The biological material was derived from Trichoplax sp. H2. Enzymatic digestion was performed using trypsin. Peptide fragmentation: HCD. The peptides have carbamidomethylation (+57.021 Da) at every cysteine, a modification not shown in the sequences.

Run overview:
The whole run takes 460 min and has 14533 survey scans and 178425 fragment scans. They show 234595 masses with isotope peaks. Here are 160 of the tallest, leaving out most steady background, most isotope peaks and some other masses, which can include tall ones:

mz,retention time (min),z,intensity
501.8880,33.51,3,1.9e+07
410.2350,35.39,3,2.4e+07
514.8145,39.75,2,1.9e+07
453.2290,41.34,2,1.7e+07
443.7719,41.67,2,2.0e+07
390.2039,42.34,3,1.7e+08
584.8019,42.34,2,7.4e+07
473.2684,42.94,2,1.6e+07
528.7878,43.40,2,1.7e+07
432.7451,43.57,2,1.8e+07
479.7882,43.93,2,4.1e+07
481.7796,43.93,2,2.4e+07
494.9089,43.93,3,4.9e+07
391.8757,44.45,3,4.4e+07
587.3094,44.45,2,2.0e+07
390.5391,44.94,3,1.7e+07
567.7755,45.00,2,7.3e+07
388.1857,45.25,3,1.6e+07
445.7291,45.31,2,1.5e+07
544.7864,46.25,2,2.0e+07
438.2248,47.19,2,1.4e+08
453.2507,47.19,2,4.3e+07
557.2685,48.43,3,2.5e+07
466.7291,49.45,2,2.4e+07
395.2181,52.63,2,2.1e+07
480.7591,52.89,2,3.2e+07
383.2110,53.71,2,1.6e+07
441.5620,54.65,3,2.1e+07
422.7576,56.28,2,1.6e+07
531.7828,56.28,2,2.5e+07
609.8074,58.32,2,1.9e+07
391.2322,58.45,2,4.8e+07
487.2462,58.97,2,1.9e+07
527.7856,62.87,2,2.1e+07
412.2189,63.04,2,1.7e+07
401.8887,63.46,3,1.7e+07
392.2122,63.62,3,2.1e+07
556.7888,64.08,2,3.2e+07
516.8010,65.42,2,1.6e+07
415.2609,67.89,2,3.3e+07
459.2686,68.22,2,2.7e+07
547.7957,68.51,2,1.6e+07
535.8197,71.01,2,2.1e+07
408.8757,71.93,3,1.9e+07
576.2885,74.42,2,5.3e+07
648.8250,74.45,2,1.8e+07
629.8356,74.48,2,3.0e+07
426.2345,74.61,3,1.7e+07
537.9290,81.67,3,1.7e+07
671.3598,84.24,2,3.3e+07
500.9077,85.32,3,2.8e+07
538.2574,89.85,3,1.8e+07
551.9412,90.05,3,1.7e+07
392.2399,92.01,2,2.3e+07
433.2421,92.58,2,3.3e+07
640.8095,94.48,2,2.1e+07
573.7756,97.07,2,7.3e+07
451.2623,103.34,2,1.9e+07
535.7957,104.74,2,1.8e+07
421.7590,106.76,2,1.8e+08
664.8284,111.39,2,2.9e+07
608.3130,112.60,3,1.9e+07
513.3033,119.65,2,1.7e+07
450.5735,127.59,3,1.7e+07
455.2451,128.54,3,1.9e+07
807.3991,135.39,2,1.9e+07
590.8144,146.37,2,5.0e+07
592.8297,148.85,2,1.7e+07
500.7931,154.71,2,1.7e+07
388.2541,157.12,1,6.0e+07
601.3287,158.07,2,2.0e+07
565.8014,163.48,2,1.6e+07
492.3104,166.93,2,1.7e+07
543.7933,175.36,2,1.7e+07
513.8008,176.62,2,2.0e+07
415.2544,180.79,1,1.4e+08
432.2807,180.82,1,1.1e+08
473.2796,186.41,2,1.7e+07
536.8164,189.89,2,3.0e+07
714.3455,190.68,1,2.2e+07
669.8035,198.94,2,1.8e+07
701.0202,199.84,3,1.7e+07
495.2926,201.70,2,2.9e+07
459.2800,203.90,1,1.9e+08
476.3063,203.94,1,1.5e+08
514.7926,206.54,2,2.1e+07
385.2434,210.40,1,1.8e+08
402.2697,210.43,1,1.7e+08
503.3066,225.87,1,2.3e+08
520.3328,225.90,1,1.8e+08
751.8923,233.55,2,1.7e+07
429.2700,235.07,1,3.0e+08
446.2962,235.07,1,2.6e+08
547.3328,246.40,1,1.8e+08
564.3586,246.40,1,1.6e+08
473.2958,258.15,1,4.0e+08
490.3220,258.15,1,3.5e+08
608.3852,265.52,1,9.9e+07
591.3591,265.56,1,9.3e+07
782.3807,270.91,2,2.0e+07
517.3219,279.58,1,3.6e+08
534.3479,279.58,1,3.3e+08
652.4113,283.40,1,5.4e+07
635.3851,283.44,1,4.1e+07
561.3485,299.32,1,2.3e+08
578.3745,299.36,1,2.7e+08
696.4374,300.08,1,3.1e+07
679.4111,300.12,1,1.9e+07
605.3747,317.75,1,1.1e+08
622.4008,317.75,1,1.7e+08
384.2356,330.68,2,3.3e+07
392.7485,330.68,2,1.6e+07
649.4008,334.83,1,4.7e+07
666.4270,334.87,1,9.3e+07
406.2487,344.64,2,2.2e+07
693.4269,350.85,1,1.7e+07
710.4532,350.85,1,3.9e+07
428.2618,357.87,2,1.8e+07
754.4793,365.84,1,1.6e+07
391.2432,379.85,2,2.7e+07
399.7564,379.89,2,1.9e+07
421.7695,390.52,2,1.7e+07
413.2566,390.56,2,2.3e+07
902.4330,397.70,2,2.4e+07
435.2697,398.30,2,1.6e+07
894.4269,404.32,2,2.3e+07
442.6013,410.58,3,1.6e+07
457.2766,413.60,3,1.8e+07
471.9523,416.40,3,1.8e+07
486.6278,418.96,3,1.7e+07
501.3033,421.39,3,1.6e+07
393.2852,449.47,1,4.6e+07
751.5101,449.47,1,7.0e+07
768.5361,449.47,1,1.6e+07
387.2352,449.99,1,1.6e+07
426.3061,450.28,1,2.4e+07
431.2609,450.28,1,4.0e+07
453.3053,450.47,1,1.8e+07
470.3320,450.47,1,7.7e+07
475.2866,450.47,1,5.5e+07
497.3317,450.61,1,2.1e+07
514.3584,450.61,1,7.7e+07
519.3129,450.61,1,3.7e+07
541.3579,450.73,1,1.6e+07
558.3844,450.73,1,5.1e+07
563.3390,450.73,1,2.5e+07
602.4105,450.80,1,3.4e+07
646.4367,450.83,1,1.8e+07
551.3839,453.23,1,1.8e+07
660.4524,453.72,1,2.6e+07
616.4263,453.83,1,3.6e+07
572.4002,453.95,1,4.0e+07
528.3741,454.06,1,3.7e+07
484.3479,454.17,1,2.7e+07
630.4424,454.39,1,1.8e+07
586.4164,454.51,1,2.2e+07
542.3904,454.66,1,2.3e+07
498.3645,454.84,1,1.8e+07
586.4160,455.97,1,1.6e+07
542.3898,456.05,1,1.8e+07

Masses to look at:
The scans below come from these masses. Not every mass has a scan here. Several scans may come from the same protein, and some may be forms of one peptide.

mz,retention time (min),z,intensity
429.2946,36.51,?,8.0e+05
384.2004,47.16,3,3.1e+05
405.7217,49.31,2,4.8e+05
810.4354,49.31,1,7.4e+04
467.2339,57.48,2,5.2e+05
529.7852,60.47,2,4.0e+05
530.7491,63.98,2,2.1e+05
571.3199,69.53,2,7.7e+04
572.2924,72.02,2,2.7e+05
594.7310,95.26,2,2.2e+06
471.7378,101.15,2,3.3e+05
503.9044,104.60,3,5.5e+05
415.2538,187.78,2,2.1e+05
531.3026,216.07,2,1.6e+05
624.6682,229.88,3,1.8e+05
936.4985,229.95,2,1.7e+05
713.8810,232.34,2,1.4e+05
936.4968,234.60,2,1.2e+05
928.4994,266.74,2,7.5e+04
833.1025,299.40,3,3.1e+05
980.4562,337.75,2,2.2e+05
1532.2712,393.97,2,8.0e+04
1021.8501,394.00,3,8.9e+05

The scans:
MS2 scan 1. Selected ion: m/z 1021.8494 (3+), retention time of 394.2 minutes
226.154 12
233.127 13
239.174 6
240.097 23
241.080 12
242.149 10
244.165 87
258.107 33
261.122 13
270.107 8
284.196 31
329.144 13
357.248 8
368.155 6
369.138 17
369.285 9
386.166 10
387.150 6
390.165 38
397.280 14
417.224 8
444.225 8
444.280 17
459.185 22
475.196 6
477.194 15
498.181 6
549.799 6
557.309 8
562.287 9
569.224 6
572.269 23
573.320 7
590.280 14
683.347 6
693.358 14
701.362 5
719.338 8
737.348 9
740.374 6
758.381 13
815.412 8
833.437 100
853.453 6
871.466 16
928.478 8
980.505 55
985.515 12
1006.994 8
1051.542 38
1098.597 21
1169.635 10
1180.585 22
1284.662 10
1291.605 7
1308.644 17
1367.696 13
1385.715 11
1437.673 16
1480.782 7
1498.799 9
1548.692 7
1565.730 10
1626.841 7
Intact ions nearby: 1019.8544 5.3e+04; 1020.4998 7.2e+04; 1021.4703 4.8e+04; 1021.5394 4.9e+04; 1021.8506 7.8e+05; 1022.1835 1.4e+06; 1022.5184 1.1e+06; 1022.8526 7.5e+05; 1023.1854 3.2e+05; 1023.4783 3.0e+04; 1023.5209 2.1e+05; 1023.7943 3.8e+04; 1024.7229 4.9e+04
Putative peptide: IGIICGSGLGGLADTLQEQEAFPYESIPK 99%
Source protein: Purine nucleoside phosphorylase (TRIADDRAFT_55525, B3RV48, Trichoplax adhaerens)
What each peak is: 226.154 is y2-H2O, 233.127 is internal-PY-CO, 240.097 is internal-QE-H2O, 242.149 is internal-LQ, 244.165 is y2, 258.107 is internal-QE, 261.122 is internal-PY, 284.196 is b3, 329.144 is internal-QEA, 357.248 is y3, 368.155 is internal-QEQ-H2O, 369.138 is internal-EQE-H2O, 369.285 is a4, 386.166 is internal-QEQ, 387.150 is internal-EQE, 390.165 is internal-PYE, 397.280 is b4, 417.224 is y7^2+, 444.225 is internal-GIIC, 444.280 is y4, 477.194 is internal-PYES, 557.309 is b5, 573.320 is y5, 590.280 is internal-PYESI, 683.347 is b7-H2O, 701.362 is b7, 719.338 is y12^2+, 740.374 is b8-H2O, 758.381 is b8, 833.437 is y7, 853.453 is b9-H2O, 871.466 is b9, 928.478 is b10, 980.505 is y8, 985.515 is b11, 1051.542 is y9, 1098.597 is b12, 1169.635 is b13, 1180.585 is y10, 1284.662 is b14, 1291.605 is y11-NH3, 1308.644 is y11, 1367.696 is b15-H2O, 1385.715 is b15, 1437.673 is y12, 1480.782 is b16-H2O, 1498.799 is b16, 1548.692 is y13-NH3, 1565.730 is y13, 1626.841 is b17

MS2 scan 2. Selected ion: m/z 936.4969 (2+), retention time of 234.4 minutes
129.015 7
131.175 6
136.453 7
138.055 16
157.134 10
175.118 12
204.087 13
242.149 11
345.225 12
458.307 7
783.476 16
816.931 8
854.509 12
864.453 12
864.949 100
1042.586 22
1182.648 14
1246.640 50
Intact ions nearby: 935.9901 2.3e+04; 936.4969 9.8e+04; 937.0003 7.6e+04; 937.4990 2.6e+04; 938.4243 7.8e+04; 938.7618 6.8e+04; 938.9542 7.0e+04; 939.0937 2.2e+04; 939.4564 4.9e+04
Putative peptide: AIGVDAVGM[+15.9949]STAPEVIVAR 90%
Source protein: Purine nucleoside phosphorylase (TRIADDRAFT_55525, B3RV48, Trichoplax adhaerens)
What each peak is: 157.134 is a2, 175.118 is y1, 242.149 is b3, 345.225 is y3, 458.307 is y4, 783.476 is y7, 854.509 is y8, 1042.586 is y10, 1182.648 is y12-CH4SO, 1246.640 is y12

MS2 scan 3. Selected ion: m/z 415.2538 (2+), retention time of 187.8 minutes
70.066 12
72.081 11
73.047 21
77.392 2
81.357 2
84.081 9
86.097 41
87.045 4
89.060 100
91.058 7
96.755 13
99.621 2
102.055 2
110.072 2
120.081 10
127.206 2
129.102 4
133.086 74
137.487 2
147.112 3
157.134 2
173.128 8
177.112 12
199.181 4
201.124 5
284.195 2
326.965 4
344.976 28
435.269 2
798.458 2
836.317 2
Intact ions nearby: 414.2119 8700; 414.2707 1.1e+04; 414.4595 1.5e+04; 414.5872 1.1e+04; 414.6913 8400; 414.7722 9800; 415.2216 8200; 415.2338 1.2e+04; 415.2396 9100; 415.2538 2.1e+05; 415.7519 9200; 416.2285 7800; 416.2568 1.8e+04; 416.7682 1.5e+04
Putative peptide: no reliable match

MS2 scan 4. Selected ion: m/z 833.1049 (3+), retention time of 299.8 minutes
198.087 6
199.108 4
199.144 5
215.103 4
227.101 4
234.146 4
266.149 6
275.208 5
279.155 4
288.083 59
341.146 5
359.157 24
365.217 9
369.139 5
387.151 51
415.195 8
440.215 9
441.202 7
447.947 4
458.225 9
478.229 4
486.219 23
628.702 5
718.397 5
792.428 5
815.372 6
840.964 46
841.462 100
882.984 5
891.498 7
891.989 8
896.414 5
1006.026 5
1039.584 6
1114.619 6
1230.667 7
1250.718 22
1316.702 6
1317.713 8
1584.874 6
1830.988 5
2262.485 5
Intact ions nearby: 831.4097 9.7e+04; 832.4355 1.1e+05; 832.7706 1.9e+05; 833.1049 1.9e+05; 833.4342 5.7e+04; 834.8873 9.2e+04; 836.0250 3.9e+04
Putative peptide: none found

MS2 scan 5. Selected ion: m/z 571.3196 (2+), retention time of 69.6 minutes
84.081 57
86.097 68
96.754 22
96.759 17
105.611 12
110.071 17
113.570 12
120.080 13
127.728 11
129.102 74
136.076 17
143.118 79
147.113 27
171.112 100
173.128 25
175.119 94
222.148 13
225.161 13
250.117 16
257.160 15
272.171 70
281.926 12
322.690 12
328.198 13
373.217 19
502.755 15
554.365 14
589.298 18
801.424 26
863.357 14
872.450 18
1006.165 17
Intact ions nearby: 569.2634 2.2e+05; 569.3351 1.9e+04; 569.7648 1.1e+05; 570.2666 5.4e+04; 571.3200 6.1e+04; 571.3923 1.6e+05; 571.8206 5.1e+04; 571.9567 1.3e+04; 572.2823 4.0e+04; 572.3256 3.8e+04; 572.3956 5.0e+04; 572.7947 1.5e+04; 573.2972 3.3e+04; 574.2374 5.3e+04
Putative peptide: VAVASNQVTPR 99%
Source protein: MBD domain-containing protein (TRIADDRAFT_60568, B3S8K0, Trichoplax adhaerens)
What each peak is: 143.118 is a2, 171.112 is b2, 175.119 is y1, 272.171 is y2, 373.217 is y3, 801.424 is y7, 872.450 is y8

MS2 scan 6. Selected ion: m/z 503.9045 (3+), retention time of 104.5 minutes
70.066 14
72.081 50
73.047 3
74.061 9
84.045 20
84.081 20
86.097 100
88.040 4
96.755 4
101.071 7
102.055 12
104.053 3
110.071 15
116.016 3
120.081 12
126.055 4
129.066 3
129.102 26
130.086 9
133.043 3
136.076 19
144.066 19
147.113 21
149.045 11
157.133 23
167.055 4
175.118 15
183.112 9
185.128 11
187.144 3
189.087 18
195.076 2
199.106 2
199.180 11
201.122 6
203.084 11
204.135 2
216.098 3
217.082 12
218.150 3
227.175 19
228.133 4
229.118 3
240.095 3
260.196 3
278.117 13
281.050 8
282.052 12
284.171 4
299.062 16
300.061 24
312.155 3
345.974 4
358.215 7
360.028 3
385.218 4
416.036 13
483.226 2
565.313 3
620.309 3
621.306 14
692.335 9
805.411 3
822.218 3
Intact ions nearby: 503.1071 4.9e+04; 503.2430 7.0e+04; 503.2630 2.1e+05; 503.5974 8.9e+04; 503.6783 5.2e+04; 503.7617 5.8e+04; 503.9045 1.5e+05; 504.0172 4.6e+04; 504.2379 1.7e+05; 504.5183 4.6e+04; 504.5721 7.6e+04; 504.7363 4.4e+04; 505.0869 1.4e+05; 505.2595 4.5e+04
Putative peptide: DTLNTCIASSYHK 90%
Source protein: Folate receptor-like domain-containing protein (TRIADDRAFT_25295, B3RXI9, Trichoplax adhaerens)
What each peak is: 74.061 is y1^2+, 84.081 is immonium K-NH3, 86.097 is immonium L/I, 88.040 is a1, 110.071 is immonium H, 129.102 is y1-H2O, 130.086 is y1-NH3, 133.043 is immonium C(cam), 136.076 is immonium Y, 147.113 is y1, 189.087 is a2, 217.082 is b2, 284.171 is y2, 312.155 is b3-H2O, 483.226 is y8^2+, 621.306 is y5, 692.335 is y6, 805.411 is y7

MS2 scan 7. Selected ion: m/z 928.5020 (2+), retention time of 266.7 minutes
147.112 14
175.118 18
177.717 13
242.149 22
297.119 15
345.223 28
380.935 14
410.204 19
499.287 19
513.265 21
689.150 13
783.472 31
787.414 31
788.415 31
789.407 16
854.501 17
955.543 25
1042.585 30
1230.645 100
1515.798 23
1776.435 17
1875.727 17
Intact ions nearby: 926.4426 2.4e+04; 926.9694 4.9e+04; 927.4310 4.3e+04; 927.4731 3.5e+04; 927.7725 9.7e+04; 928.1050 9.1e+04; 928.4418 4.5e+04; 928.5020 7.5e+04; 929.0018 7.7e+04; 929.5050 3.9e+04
Compared with scan 2, this peptide measures about 15.99 Da lighter. The peaks in common include that scan's b3, y1, y3, y7, y8 and y10. Moved by the same mass: scan 2's y12 to 1230.645.
Putative peptide: AIGVDAVGMSTAPEVIVAR 99%
Source protein: Purine nucleoside phosphorylase (TRIADDRAFT_55525, B3RV48, Trichoplax adhaerens)
What each peak is: 175.118 is y1, 242.149 is b3, 345.223 is y3, 783.472 is y7, 854.501 is y8, 955.543 is y9, 1042.585 is y10, 1230.645 is y12

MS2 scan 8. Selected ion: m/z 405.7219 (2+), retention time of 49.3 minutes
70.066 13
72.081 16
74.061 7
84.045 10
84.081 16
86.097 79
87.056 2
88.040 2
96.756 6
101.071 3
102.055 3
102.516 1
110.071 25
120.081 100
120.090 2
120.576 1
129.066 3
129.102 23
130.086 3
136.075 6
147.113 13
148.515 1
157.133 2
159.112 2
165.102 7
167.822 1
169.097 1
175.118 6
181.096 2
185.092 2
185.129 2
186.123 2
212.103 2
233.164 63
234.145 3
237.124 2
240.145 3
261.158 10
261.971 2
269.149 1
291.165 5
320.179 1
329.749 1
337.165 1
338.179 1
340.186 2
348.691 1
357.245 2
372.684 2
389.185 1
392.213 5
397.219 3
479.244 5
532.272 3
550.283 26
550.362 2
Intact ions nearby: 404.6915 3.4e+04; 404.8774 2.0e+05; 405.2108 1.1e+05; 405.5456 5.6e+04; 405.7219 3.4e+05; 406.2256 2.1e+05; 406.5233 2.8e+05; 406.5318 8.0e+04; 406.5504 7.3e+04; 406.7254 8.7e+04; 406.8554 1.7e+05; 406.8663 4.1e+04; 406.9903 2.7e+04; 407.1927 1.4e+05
Putative peptide: FIASTGSK 99%
Source protein: Acetoacetyl-CoA synthetase (TRIADDRAFT_26822, B3RZ05, Trichoplax adhaerens)
What each peak is: 74.061 is immonium T, 84.081 is immonium K-NH3, 86.097 is immonium L/I, 120.081 is immonium F, 129.102 is y1-H2O, 130.086 is y1-NH3, 147.113 is y1, 157.133 is internal-IA-CO, 185.129 is internal-IA, 233.164 is a2, 234.145 is y2, 261.158 is b2, 291.165 is y3, 392.213 is y4, 479.244 is y5, 532.272 is y6-H2O, 550.283 is y6

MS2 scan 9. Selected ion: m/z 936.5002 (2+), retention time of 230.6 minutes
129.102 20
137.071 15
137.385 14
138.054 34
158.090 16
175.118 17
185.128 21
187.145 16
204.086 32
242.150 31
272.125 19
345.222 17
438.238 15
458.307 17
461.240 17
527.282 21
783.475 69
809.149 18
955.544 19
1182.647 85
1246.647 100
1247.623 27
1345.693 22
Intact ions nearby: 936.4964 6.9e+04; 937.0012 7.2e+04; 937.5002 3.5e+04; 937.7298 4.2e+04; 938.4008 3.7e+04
Same precursor as scan 2, but 4 min earlier. Recurring here: that scan's b3, y1, y3, y4, y7 and y12.
Putative peptide: AIGVDAVGM[+15.9949]STAPEVIVAR 99%
Source protein: Purine nucleoside phosphorylase (TRIADDRAFT_55525, B3RV48, Trichoplax adhaerens)
What each peak is: 158.090 is y1-NH3, 175.118 is y1, 185.128 is b2, 242.150 is b3, 272.125 is internal-GVD, 345.222 is y3, 438.238 is b5-H2O, 458.307 is y4, 527.282 is b6, 783.475 is y7, 955.544 is y9, 1182.647 is y12-CH4SO, 1246.647 is y12, 1345.693 is y13

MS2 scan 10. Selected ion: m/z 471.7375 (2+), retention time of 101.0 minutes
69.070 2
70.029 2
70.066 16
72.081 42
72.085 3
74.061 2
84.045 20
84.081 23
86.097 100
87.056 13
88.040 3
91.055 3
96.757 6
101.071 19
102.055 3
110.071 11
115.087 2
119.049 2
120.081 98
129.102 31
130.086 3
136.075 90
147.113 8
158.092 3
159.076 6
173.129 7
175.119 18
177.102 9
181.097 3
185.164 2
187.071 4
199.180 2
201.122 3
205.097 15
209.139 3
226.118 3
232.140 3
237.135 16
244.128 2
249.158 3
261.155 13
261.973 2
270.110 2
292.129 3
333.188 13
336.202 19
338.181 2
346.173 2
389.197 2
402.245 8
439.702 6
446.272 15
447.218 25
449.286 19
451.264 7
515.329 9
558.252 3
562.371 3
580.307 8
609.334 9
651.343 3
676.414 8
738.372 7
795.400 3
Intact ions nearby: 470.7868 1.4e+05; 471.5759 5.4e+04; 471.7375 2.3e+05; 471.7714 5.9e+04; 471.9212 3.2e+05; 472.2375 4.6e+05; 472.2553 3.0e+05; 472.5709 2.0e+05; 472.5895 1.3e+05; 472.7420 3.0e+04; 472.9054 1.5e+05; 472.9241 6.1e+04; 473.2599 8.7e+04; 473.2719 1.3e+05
Putative peptide: FGSAEIYR 99%
Source protein: Acetoacetyl-CoA synthetase (TRIADDRAFT_26822, B3RZ05, Trichoplax adhaerens)
What each peak is: 84.045 is immonium E-H2O, 86.097 is immonium L/I, 102.055 is immonium E, 120.081 is immonium F, 136.075 is immonium Y, 158.092 is y1-NH3, 159.076 is internal-SA, 175.119 is y1, 177.102 is a2, 205.097 is b2, 292.129 is b3, 338.181 is y2, 389.197 is y7-H2O^2+, 451.264 is y3, 580.307 is y4, 651.343 is y5, 738.372 is y6, 795.400 is y7

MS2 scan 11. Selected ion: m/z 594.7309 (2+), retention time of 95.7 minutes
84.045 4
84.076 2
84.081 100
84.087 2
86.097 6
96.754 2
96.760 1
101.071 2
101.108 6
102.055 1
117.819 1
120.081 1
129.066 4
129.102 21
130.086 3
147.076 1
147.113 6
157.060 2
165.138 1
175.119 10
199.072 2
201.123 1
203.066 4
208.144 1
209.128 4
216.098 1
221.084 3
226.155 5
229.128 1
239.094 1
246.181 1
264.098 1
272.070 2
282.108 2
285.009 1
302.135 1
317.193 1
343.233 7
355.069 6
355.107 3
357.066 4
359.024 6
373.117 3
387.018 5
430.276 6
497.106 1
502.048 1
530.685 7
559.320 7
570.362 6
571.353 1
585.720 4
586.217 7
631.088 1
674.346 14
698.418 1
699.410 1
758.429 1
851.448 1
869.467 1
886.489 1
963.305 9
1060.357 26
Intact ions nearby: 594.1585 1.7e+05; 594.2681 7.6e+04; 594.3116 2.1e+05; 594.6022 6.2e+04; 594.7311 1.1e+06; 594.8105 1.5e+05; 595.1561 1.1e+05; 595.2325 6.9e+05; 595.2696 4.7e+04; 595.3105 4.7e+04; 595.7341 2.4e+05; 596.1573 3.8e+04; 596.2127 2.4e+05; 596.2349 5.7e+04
Putative peptide: no reliable match

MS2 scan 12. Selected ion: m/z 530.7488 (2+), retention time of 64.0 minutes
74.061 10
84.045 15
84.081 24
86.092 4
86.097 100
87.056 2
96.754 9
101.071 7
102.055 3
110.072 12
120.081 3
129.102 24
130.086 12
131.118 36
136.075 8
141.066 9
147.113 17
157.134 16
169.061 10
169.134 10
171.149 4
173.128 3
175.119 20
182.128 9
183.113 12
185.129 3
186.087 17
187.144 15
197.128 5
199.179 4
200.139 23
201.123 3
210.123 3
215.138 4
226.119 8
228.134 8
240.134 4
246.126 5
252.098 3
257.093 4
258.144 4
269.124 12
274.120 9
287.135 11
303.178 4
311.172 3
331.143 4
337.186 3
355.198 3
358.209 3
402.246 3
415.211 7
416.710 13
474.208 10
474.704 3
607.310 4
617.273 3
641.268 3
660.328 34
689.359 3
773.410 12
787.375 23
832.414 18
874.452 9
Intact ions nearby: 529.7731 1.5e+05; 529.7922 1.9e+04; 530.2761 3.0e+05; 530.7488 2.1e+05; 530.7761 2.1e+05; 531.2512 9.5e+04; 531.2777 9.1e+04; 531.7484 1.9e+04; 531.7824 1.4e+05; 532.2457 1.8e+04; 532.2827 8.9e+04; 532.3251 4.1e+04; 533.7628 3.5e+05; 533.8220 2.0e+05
Putative peptide: LCGLSDHMK 99%
Source protein: Purine nucleoside phosphorylase (TRIADDRAFT_55525, B3RV48, Trichoplax adhaerens)
What each peak is: 84.081 is immonium K-NH3, 86.097 is immonium L/I, 110.072 is immonium H, 129.102 is y1-H2O, 130.086 is y1-NH3, 147.113 is y1, 240.134 is internal-GLS-H2O, 246.126 is a2, 258.144 is internal-GLS, 274.120 is b2, 331.143 is b3, 415.211 is y3, 474.208 is y8^2+, 617.273 is y5, 787.375 is y7

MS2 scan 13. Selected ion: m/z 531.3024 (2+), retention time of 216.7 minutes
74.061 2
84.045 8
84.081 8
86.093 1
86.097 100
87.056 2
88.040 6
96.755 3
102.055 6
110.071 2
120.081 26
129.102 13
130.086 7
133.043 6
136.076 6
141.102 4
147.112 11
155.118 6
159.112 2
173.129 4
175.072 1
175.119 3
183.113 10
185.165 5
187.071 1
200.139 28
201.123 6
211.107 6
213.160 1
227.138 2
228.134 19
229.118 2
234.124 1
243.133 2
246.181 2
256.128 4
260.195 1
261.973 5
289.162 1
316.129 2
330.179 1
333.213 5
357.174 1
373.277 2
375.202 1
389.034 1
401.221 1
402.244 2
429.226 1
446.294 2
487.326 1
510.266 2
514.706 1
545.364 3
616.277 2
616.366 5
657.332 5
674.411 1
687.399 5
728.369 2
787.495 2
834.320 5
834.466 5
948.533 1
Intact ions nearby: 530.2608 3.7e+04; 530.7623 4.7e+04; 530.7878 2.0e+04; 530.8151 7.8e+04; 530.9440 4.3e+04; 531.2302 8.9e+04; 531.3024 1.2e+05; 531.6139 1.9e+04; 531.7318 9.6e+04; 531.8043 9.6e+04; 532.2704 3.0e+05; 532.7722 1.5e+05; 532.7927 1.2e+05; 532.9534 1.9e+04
Putative peptide: LNFAENLLK 99%
Source protein: Acetoacetyl-CoA synthetase (TRIADDRAFT_26822, B3RZ05, Trichoplax adhaerens)
What each peak is: 84.045 is immonium E-H2O, 84.081 is immonium K-NH3, 86.097 is immonium L/I, 87.056 is immonium N, 102.055 is immonium E, 120.081 is immonium F, 129.102 is y1-H2O, 130.086 is y1-NH3, 147.112 is y1, 200.139 is a2, 211.107 is b2-NH3, 228.134 is b2, 260.195 is y2, 357.174 is internal-ENL, 373.277 is y3, 375.202 is b3, 487.326 is y4, 616.366 is y5, 687.399 is y6, 834.466 is y7

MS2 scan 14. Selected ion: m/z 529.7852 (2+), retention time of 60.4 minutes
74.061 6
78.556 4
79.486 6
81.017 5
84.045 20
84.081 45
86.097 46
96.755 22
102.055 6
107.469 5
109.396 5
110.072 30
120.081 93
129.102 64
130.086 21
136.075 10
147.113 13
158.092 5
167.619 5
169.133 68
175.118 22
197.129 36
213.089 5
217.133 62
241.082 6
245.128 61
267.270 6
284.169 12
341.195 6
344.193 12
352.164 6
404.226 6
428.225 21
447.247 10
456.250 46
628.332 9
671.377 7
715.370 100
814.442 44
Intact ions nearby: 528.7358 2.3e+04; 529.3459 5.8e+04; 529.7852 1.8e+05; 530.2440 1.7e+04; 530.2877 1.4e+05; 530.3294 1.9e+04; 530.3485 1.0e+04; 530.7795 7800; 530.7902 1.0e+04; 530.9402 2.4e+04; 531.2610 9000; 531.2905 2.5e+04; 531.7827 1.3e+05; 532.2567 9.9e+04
Putative peptide: FPVSTVSGHK 99%
Source protein: Purine nucleoside phosphorylase (TRIADDRAFT_55525, B3RV48, Trichoplax adhaerens)
What each peak is: 74.061 is immonium T, 84.081 is immonium K-NH3, 110.072 is immonium H, 120.081 is immonium F, 129.102 is y1-H2O, 130.086 is y1-NH3, 147.113 is y1, 169.133 is internal-PV-CO, 197.129 is internal-PV, 217.133 is a2, 245.128 is b2, 284.169 is y2, 341.195 is y3, 344.193 is b3, 428.225 is y4, 447.247 is y9-H2O^2+, 456.250 is y9^2+, 628.332 is y6, 715.370 is y7, 814.442 is y8

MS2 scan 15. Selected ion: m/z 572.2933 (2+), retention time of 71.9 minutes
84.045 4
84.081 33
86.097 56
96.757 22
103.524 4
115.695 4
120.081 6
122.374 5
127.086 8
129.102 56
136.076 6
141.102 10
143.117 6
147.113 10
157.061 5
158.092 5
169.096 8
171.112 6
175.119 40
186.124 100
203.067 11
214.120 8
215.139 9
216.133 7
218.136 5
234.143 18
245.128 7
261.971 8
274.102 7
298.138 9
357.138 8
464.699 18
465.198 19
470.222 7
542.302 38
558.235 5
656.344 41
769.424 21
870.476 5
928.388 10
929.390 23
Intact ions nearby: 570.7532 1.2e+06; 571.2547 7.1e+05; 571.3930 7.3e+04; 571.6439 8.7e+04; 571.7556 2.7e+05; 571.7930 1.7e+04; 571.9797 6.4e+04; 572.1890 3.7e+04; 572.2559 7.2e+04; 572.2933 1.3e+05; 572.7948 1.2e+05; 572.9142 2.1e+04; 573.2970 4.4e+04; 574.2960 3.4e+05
Putative peptide: SDATLNPNGVR 99%
Source protein: Acetoacetyl-CoA synthetase (TRIADDRAFT_26822, B3RZ05, Trichoplax adhaerens)
What each peak is: 86.097 is immonium L/I, 158.092 is y1-NH3, 175.119 is y1, 203.067 is b2, 274.102 is b3, 357.138 is b4-H2O, 470.222 is b5-H2O, 542.302 is y5, 656.344 is y6, 769.424 is y7, 870.476 is y8

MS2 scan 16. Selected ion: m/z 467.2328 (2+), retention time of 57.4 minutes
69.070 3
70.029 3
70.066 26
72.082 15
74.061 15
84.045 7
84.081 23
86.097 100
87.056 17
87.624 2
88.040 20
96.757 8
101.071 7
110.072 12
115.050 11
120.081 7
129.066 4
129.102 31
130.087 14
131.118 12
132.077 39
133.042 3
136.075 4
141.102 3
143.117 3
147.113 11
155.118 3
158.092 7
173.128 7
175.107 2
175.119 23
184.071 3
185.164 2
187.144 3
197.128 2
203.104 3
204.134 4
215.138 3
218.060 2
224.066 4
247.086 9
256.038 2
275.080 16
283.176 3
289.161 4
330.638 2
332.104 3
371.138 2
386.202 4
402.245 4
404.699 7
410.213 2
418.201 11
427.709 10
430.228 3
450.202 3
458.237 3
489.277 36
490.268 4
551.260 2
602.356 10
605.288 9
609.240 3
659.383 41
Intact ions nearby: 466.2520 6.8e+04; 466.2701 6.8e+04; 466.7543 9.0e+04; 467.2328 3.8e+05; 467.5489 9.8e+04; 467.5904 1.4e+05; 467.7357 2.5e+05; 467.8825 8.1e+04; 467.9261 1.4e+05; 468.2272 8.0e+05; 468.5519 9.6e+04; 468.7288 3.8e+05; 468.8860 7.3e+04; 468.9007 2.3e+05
Putative peptide: NCGISNIR 99%
Source protein: a variant or close relative of Purine nucleoside phosphorylase (TRIADDRAFT_55525, B3RV48, Trichoplax adhaerens)
What each peak is: 86.097 is immonium L/I, 87.056 is a1, 133.042 is immonium C(cam), 158.092 is y1-NH3, 175.119 is y1, 218.060 is internal-CG, 247.086 is a2, 275.080 is b2, 332.104 is b3, 402.245 is y3, 410.213 is y7^2+, 489.277 is y4, 602.356 is y5, 659.383 is y6

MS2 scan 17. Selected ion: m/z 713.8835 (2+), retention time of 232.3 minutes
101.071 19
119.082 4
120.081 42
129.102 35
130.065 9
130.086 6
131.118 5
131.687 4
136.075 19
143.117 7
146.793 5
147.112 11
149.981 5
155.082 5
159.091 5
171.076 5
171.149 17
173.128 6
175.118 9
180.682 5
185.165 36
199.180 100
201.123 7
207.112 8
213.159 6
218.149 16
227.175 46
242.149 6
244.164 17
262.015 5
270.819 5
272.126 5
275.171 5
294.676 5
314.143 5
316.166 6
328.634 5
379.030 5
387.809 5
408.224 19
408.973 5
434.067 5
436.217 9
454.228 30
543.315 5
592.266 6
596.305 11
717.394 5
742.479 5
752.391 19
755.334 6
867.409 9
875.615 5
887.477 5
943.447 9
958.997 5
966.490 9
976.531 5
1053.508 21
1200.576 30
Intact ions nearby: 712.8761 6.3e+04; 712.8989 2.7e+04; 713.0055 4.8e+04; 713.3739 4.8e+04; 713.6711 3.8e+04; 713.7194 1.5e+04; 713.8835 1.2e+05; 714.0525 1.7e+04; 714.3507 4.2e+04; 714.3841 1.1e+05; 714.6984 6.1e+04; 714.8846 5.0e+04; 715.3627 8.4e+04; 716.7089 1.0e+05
Putative peptide: IIFSVDGVTYNAK 99%
Source protein: Acetoacetyl-CoA synthetase (TRIADDRAFT_26822, B3RZ05, Trichoplax adhaerens)
What each peak is: 120.081 is immonium F, 129.102 is y1-H2O, 130.086 is y1-NH3, 136.075 is immonium Y, 147.112 is y1, 199.180 is a2, 201.123 is y2-NH3, 218.149 is y2, 227.175 is b2, 596.305 is y5, 752.391 is y7, 867.409 is y8, 966.490 is y9, 1053.508 is y10, 1200.576 is y11

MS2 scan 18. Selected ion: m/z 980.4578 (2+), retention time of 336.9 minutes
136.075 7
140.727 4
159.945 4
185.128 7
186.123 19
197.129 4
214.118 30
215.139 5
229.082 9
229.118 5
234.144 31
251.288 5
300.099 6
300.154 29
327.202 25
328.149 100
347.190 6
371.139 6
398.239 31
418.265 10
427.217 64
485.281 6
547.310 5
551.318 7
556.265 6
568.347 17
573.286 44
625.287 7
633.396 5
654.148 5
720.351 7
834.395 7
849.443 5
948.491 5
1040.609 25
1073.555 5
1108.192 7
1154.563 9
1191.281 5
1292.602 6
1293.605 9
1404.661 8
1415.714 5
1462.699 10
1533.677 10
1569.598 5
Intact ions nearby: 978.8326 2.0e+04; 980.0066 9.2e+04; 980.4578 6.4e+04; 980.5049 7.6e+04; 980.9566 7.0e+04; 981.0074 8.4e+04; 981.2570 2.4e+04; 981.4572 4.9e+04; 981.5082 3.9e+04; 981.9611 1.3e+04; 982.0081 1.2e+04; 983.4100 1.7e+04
Putative peptide: [+42.0106]-ADVVESYSYEDIEAISK 99%
Source protein: Purine nucleoside phosphorylase (TRIADDRAFT_55525, B3RV48, Trichoplax adhaerens)
What each peak is: 136.075 is immonium Y, 185.128 is internal-AI, 229.082 is b2, 229.118 is internal-VE, 234.144 is y2, 300.154 is a3, 328.149 is b3, 418.265 is y4, 427.217 is b4, 547.310 is y5, 556.265 is b5, 625.287 is b6-H2O, 1154.563 is y10, 1404.661 is y12, 1533.677 is y13

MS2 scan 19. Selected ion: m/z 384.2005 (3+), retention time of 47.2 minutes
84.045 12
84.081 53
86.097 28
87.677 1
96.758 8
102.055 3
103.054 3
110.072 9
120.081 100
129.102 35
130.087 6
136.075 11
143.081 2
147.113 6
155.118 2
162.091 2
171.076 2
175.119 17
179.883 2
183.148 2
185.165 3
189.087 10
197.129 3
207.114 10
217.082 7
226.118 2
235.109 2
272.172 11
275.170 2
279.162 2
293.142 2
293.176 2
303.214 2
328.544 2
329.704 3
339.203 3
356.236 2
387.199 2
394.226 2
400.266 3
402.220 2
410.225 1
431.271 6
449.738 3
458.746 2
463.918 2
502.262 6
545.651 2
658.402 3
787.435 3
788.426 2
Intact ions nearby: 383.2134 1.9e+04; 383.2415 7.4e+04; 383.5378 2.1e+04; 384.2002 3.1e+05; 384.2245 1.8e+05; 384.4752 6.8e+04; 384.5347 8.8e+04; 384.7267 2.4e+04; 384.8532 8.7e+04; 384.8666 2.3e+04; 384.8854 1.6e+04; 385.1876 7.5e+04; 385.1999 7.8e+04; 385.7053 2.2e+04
Putative peptide: FSEENIQKR 99%
Source protein: Cytochrome P450 (TRIADDRAFT_60697, B3S948, Trichoplax adhaerens)
What each peak is: 84.045 is immonium E-H2O, 84.081 is immonium K-NH3, 86.097 is immonium L/I, 102.055 is immonium E, 120.081 is immonium F, 175.119 is y1, 189.087 is internal-SE-CO, 207.114 is a2, 217.082 is internal-SE, 235.109 is b2, 303.214 is y2, 329.704 is y5^2+, 394.226 is y6^2+, 431.271 is y3, 449.738 is y7-H2O^2+, 458.746 is y7^2+, 502.262 is y8^2+, 658.402 is y5, 787.435 is y6

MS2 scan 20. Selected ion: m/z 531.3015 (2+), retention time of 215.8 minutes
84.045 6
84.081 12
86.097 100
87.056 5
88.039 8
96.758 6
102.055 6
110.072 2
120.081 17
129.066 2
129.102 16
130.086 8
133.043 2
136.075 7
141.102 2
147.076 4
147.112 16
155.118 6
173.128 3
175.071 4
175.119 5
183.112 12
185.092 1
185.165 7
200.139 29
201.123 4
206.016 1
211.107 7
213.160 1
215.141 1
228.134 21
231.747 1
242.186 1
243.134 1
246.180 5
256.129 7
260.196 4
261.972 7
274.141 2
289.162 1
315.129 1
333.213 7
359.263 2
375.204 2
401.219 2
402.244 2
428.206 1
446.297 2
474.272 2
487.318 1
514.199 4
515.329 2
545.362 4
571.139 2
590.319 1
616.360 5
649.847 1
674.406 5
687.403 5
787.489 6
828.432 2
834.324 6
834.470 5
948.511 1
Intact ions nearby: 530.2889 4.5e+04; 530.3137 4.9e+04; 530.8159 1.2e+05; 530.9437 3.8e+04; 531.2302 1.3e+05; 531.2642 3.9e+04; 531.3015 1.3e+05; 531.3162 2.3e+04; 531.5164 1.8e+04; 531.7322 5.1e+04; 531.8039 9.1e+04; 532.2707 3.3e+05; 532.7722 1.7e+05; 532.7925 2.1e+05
Same precursor as scan 13. The peaks in common include that scan's b2, b3, y1, y2, y4, y5, y6 and y7.
Putative peptide: LNFAENLLK 99%
Source protein: Acetoacetyl-CoA synthetase (TRIADDRAFT_26822, B3RZ05, Trichoplax adhaerens)
What each peak is: 84.045 is immonium E-H2O, 84.081 is immonium K-NH3, 86.097 is immonium L/I, 87.056 is immonium N, 102.055 is immonium E, 120.081 is immonium F, 129.102 is y1-H2O, 130.086 is y1-NH3, 147.112 is y1, 200.139 is a2, 211.107 is b2-NH3, 228.134 is b2, 242.186 is y2-H2O, 260.196 is y2, 315.129 is internal-AEN, 375.204 is b3, 487.318 is y4, 616.360 is y5, 687.403 is y6, 834.470 is y7, 948.511 is y8
Apparently also in the isolation window: SSVIDSILVK (2+), giving 175.071 is b2, 246.180 is y2, 274.141 is b3, 359.263 is y3, 674.406 is y6, 787.489 is y7

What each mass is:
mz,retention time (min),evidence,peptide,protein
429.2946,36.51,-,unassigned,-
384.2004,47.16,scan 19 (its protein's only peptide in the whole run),FSEENIQKR,Cytochrome P450 (B3S948) (rests on one peptide)
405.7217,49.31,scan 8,FIASTGSK,Acetoacetyl-CoA synthetase (B3RZ05)
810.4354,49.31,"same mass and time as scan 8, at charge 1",FIASTGSK,Acetoacetyl-CoA synthetase (B3RZ05)
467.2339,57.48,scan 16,NCGISNIR,a variant or close relative of Purine nucleoside phosphorylase (B3RV48)
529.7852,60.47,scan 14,FPVSTVSGHK,Purine nucleoside phosphorylase (B3RV48)
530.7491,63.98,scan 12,LCGLSDHMK,Purine nucleoside phosphorylase (B3RV48)
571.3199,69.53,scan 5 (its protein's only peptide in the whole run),VAVASNQVTPR,MBD domain-containing protein (B3S8K0) (rests on one peptide)
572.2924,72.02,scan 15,SDATLNPNGVR,Acetoacetyl-CoA synthetase (B3RZ05)
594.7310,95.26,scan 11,unassigned,-
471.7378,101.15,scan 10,FGSAEIYR,Acetoacetyl-CoA synthetase (B3RZ05)
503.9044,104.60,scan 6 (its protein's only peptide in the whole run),DTLNTCIASSYHK,Folate receptor-like domain-containing protein (B3RXI9) (rests on one peptide)
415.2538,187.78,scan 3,unassigned,-
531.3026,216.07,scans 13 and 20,LNFAENLLK,Acetoacetyl-CoA synthetase (B3RZ05)
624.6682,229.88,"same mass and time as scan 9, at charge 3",AIGVDAVGM[+15.9949]STAPEVIVAR,Purine nucleoside phosphorylase (B3RV48)
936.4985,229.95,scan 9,AIGVDAVGM[+15.9949]STAPEVIVAR,Purine nucleoside phosphorylase (B3RV48)
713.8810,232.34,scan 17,IIFSVDGVTYNAK,Acetoacetyl-CoA synthetase (B3RZ05)
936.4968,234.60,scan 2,AIGVDAVGM[+15.9949]STAPEVIVAR,Purine nucleoside phosphorylase (B3RV48)
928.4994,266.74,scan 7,AIGVDAVGMSTAPEVIVAR,Purine nucleoside phosphorylase (B3RV48)
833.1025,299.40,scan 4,unassigned,-
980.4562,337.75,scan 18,[+42.0106]-ADVVESYSYEDIEAISK,Purine nucleoside phosphorylase (B3RV48)
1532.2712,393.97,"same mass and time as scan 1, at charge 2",IGIICGSGLGGLADTLQEQEAFPYESIPK,Purine nucleoside phosphorylase (B3RV48)
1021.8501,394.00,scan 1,IGIICGSGLGGLADTLQEQEAFPYESIPK,Purine nucleoside phosphorylase (B3RV48)

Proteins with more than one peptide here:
- Scans 1, 2, 7, 9, 12, 14, 16 and 18: 6 peptides of Purine nucleoside phosphorylase (TRIADDRAFT_55525, B3RV48, Trichoplax adhaerens) or of its close relatives.
- Scans 8, 10, 13, 15, 17 and 20: 5 peptides of Acetoacetyl-CoA synthetase (TRIADDRAFT_26822, B3RZ05, Trichoplax adhaerens). These scans cover residues 93-101, 195-207, 400-407 and 534-552 of its 664 residues.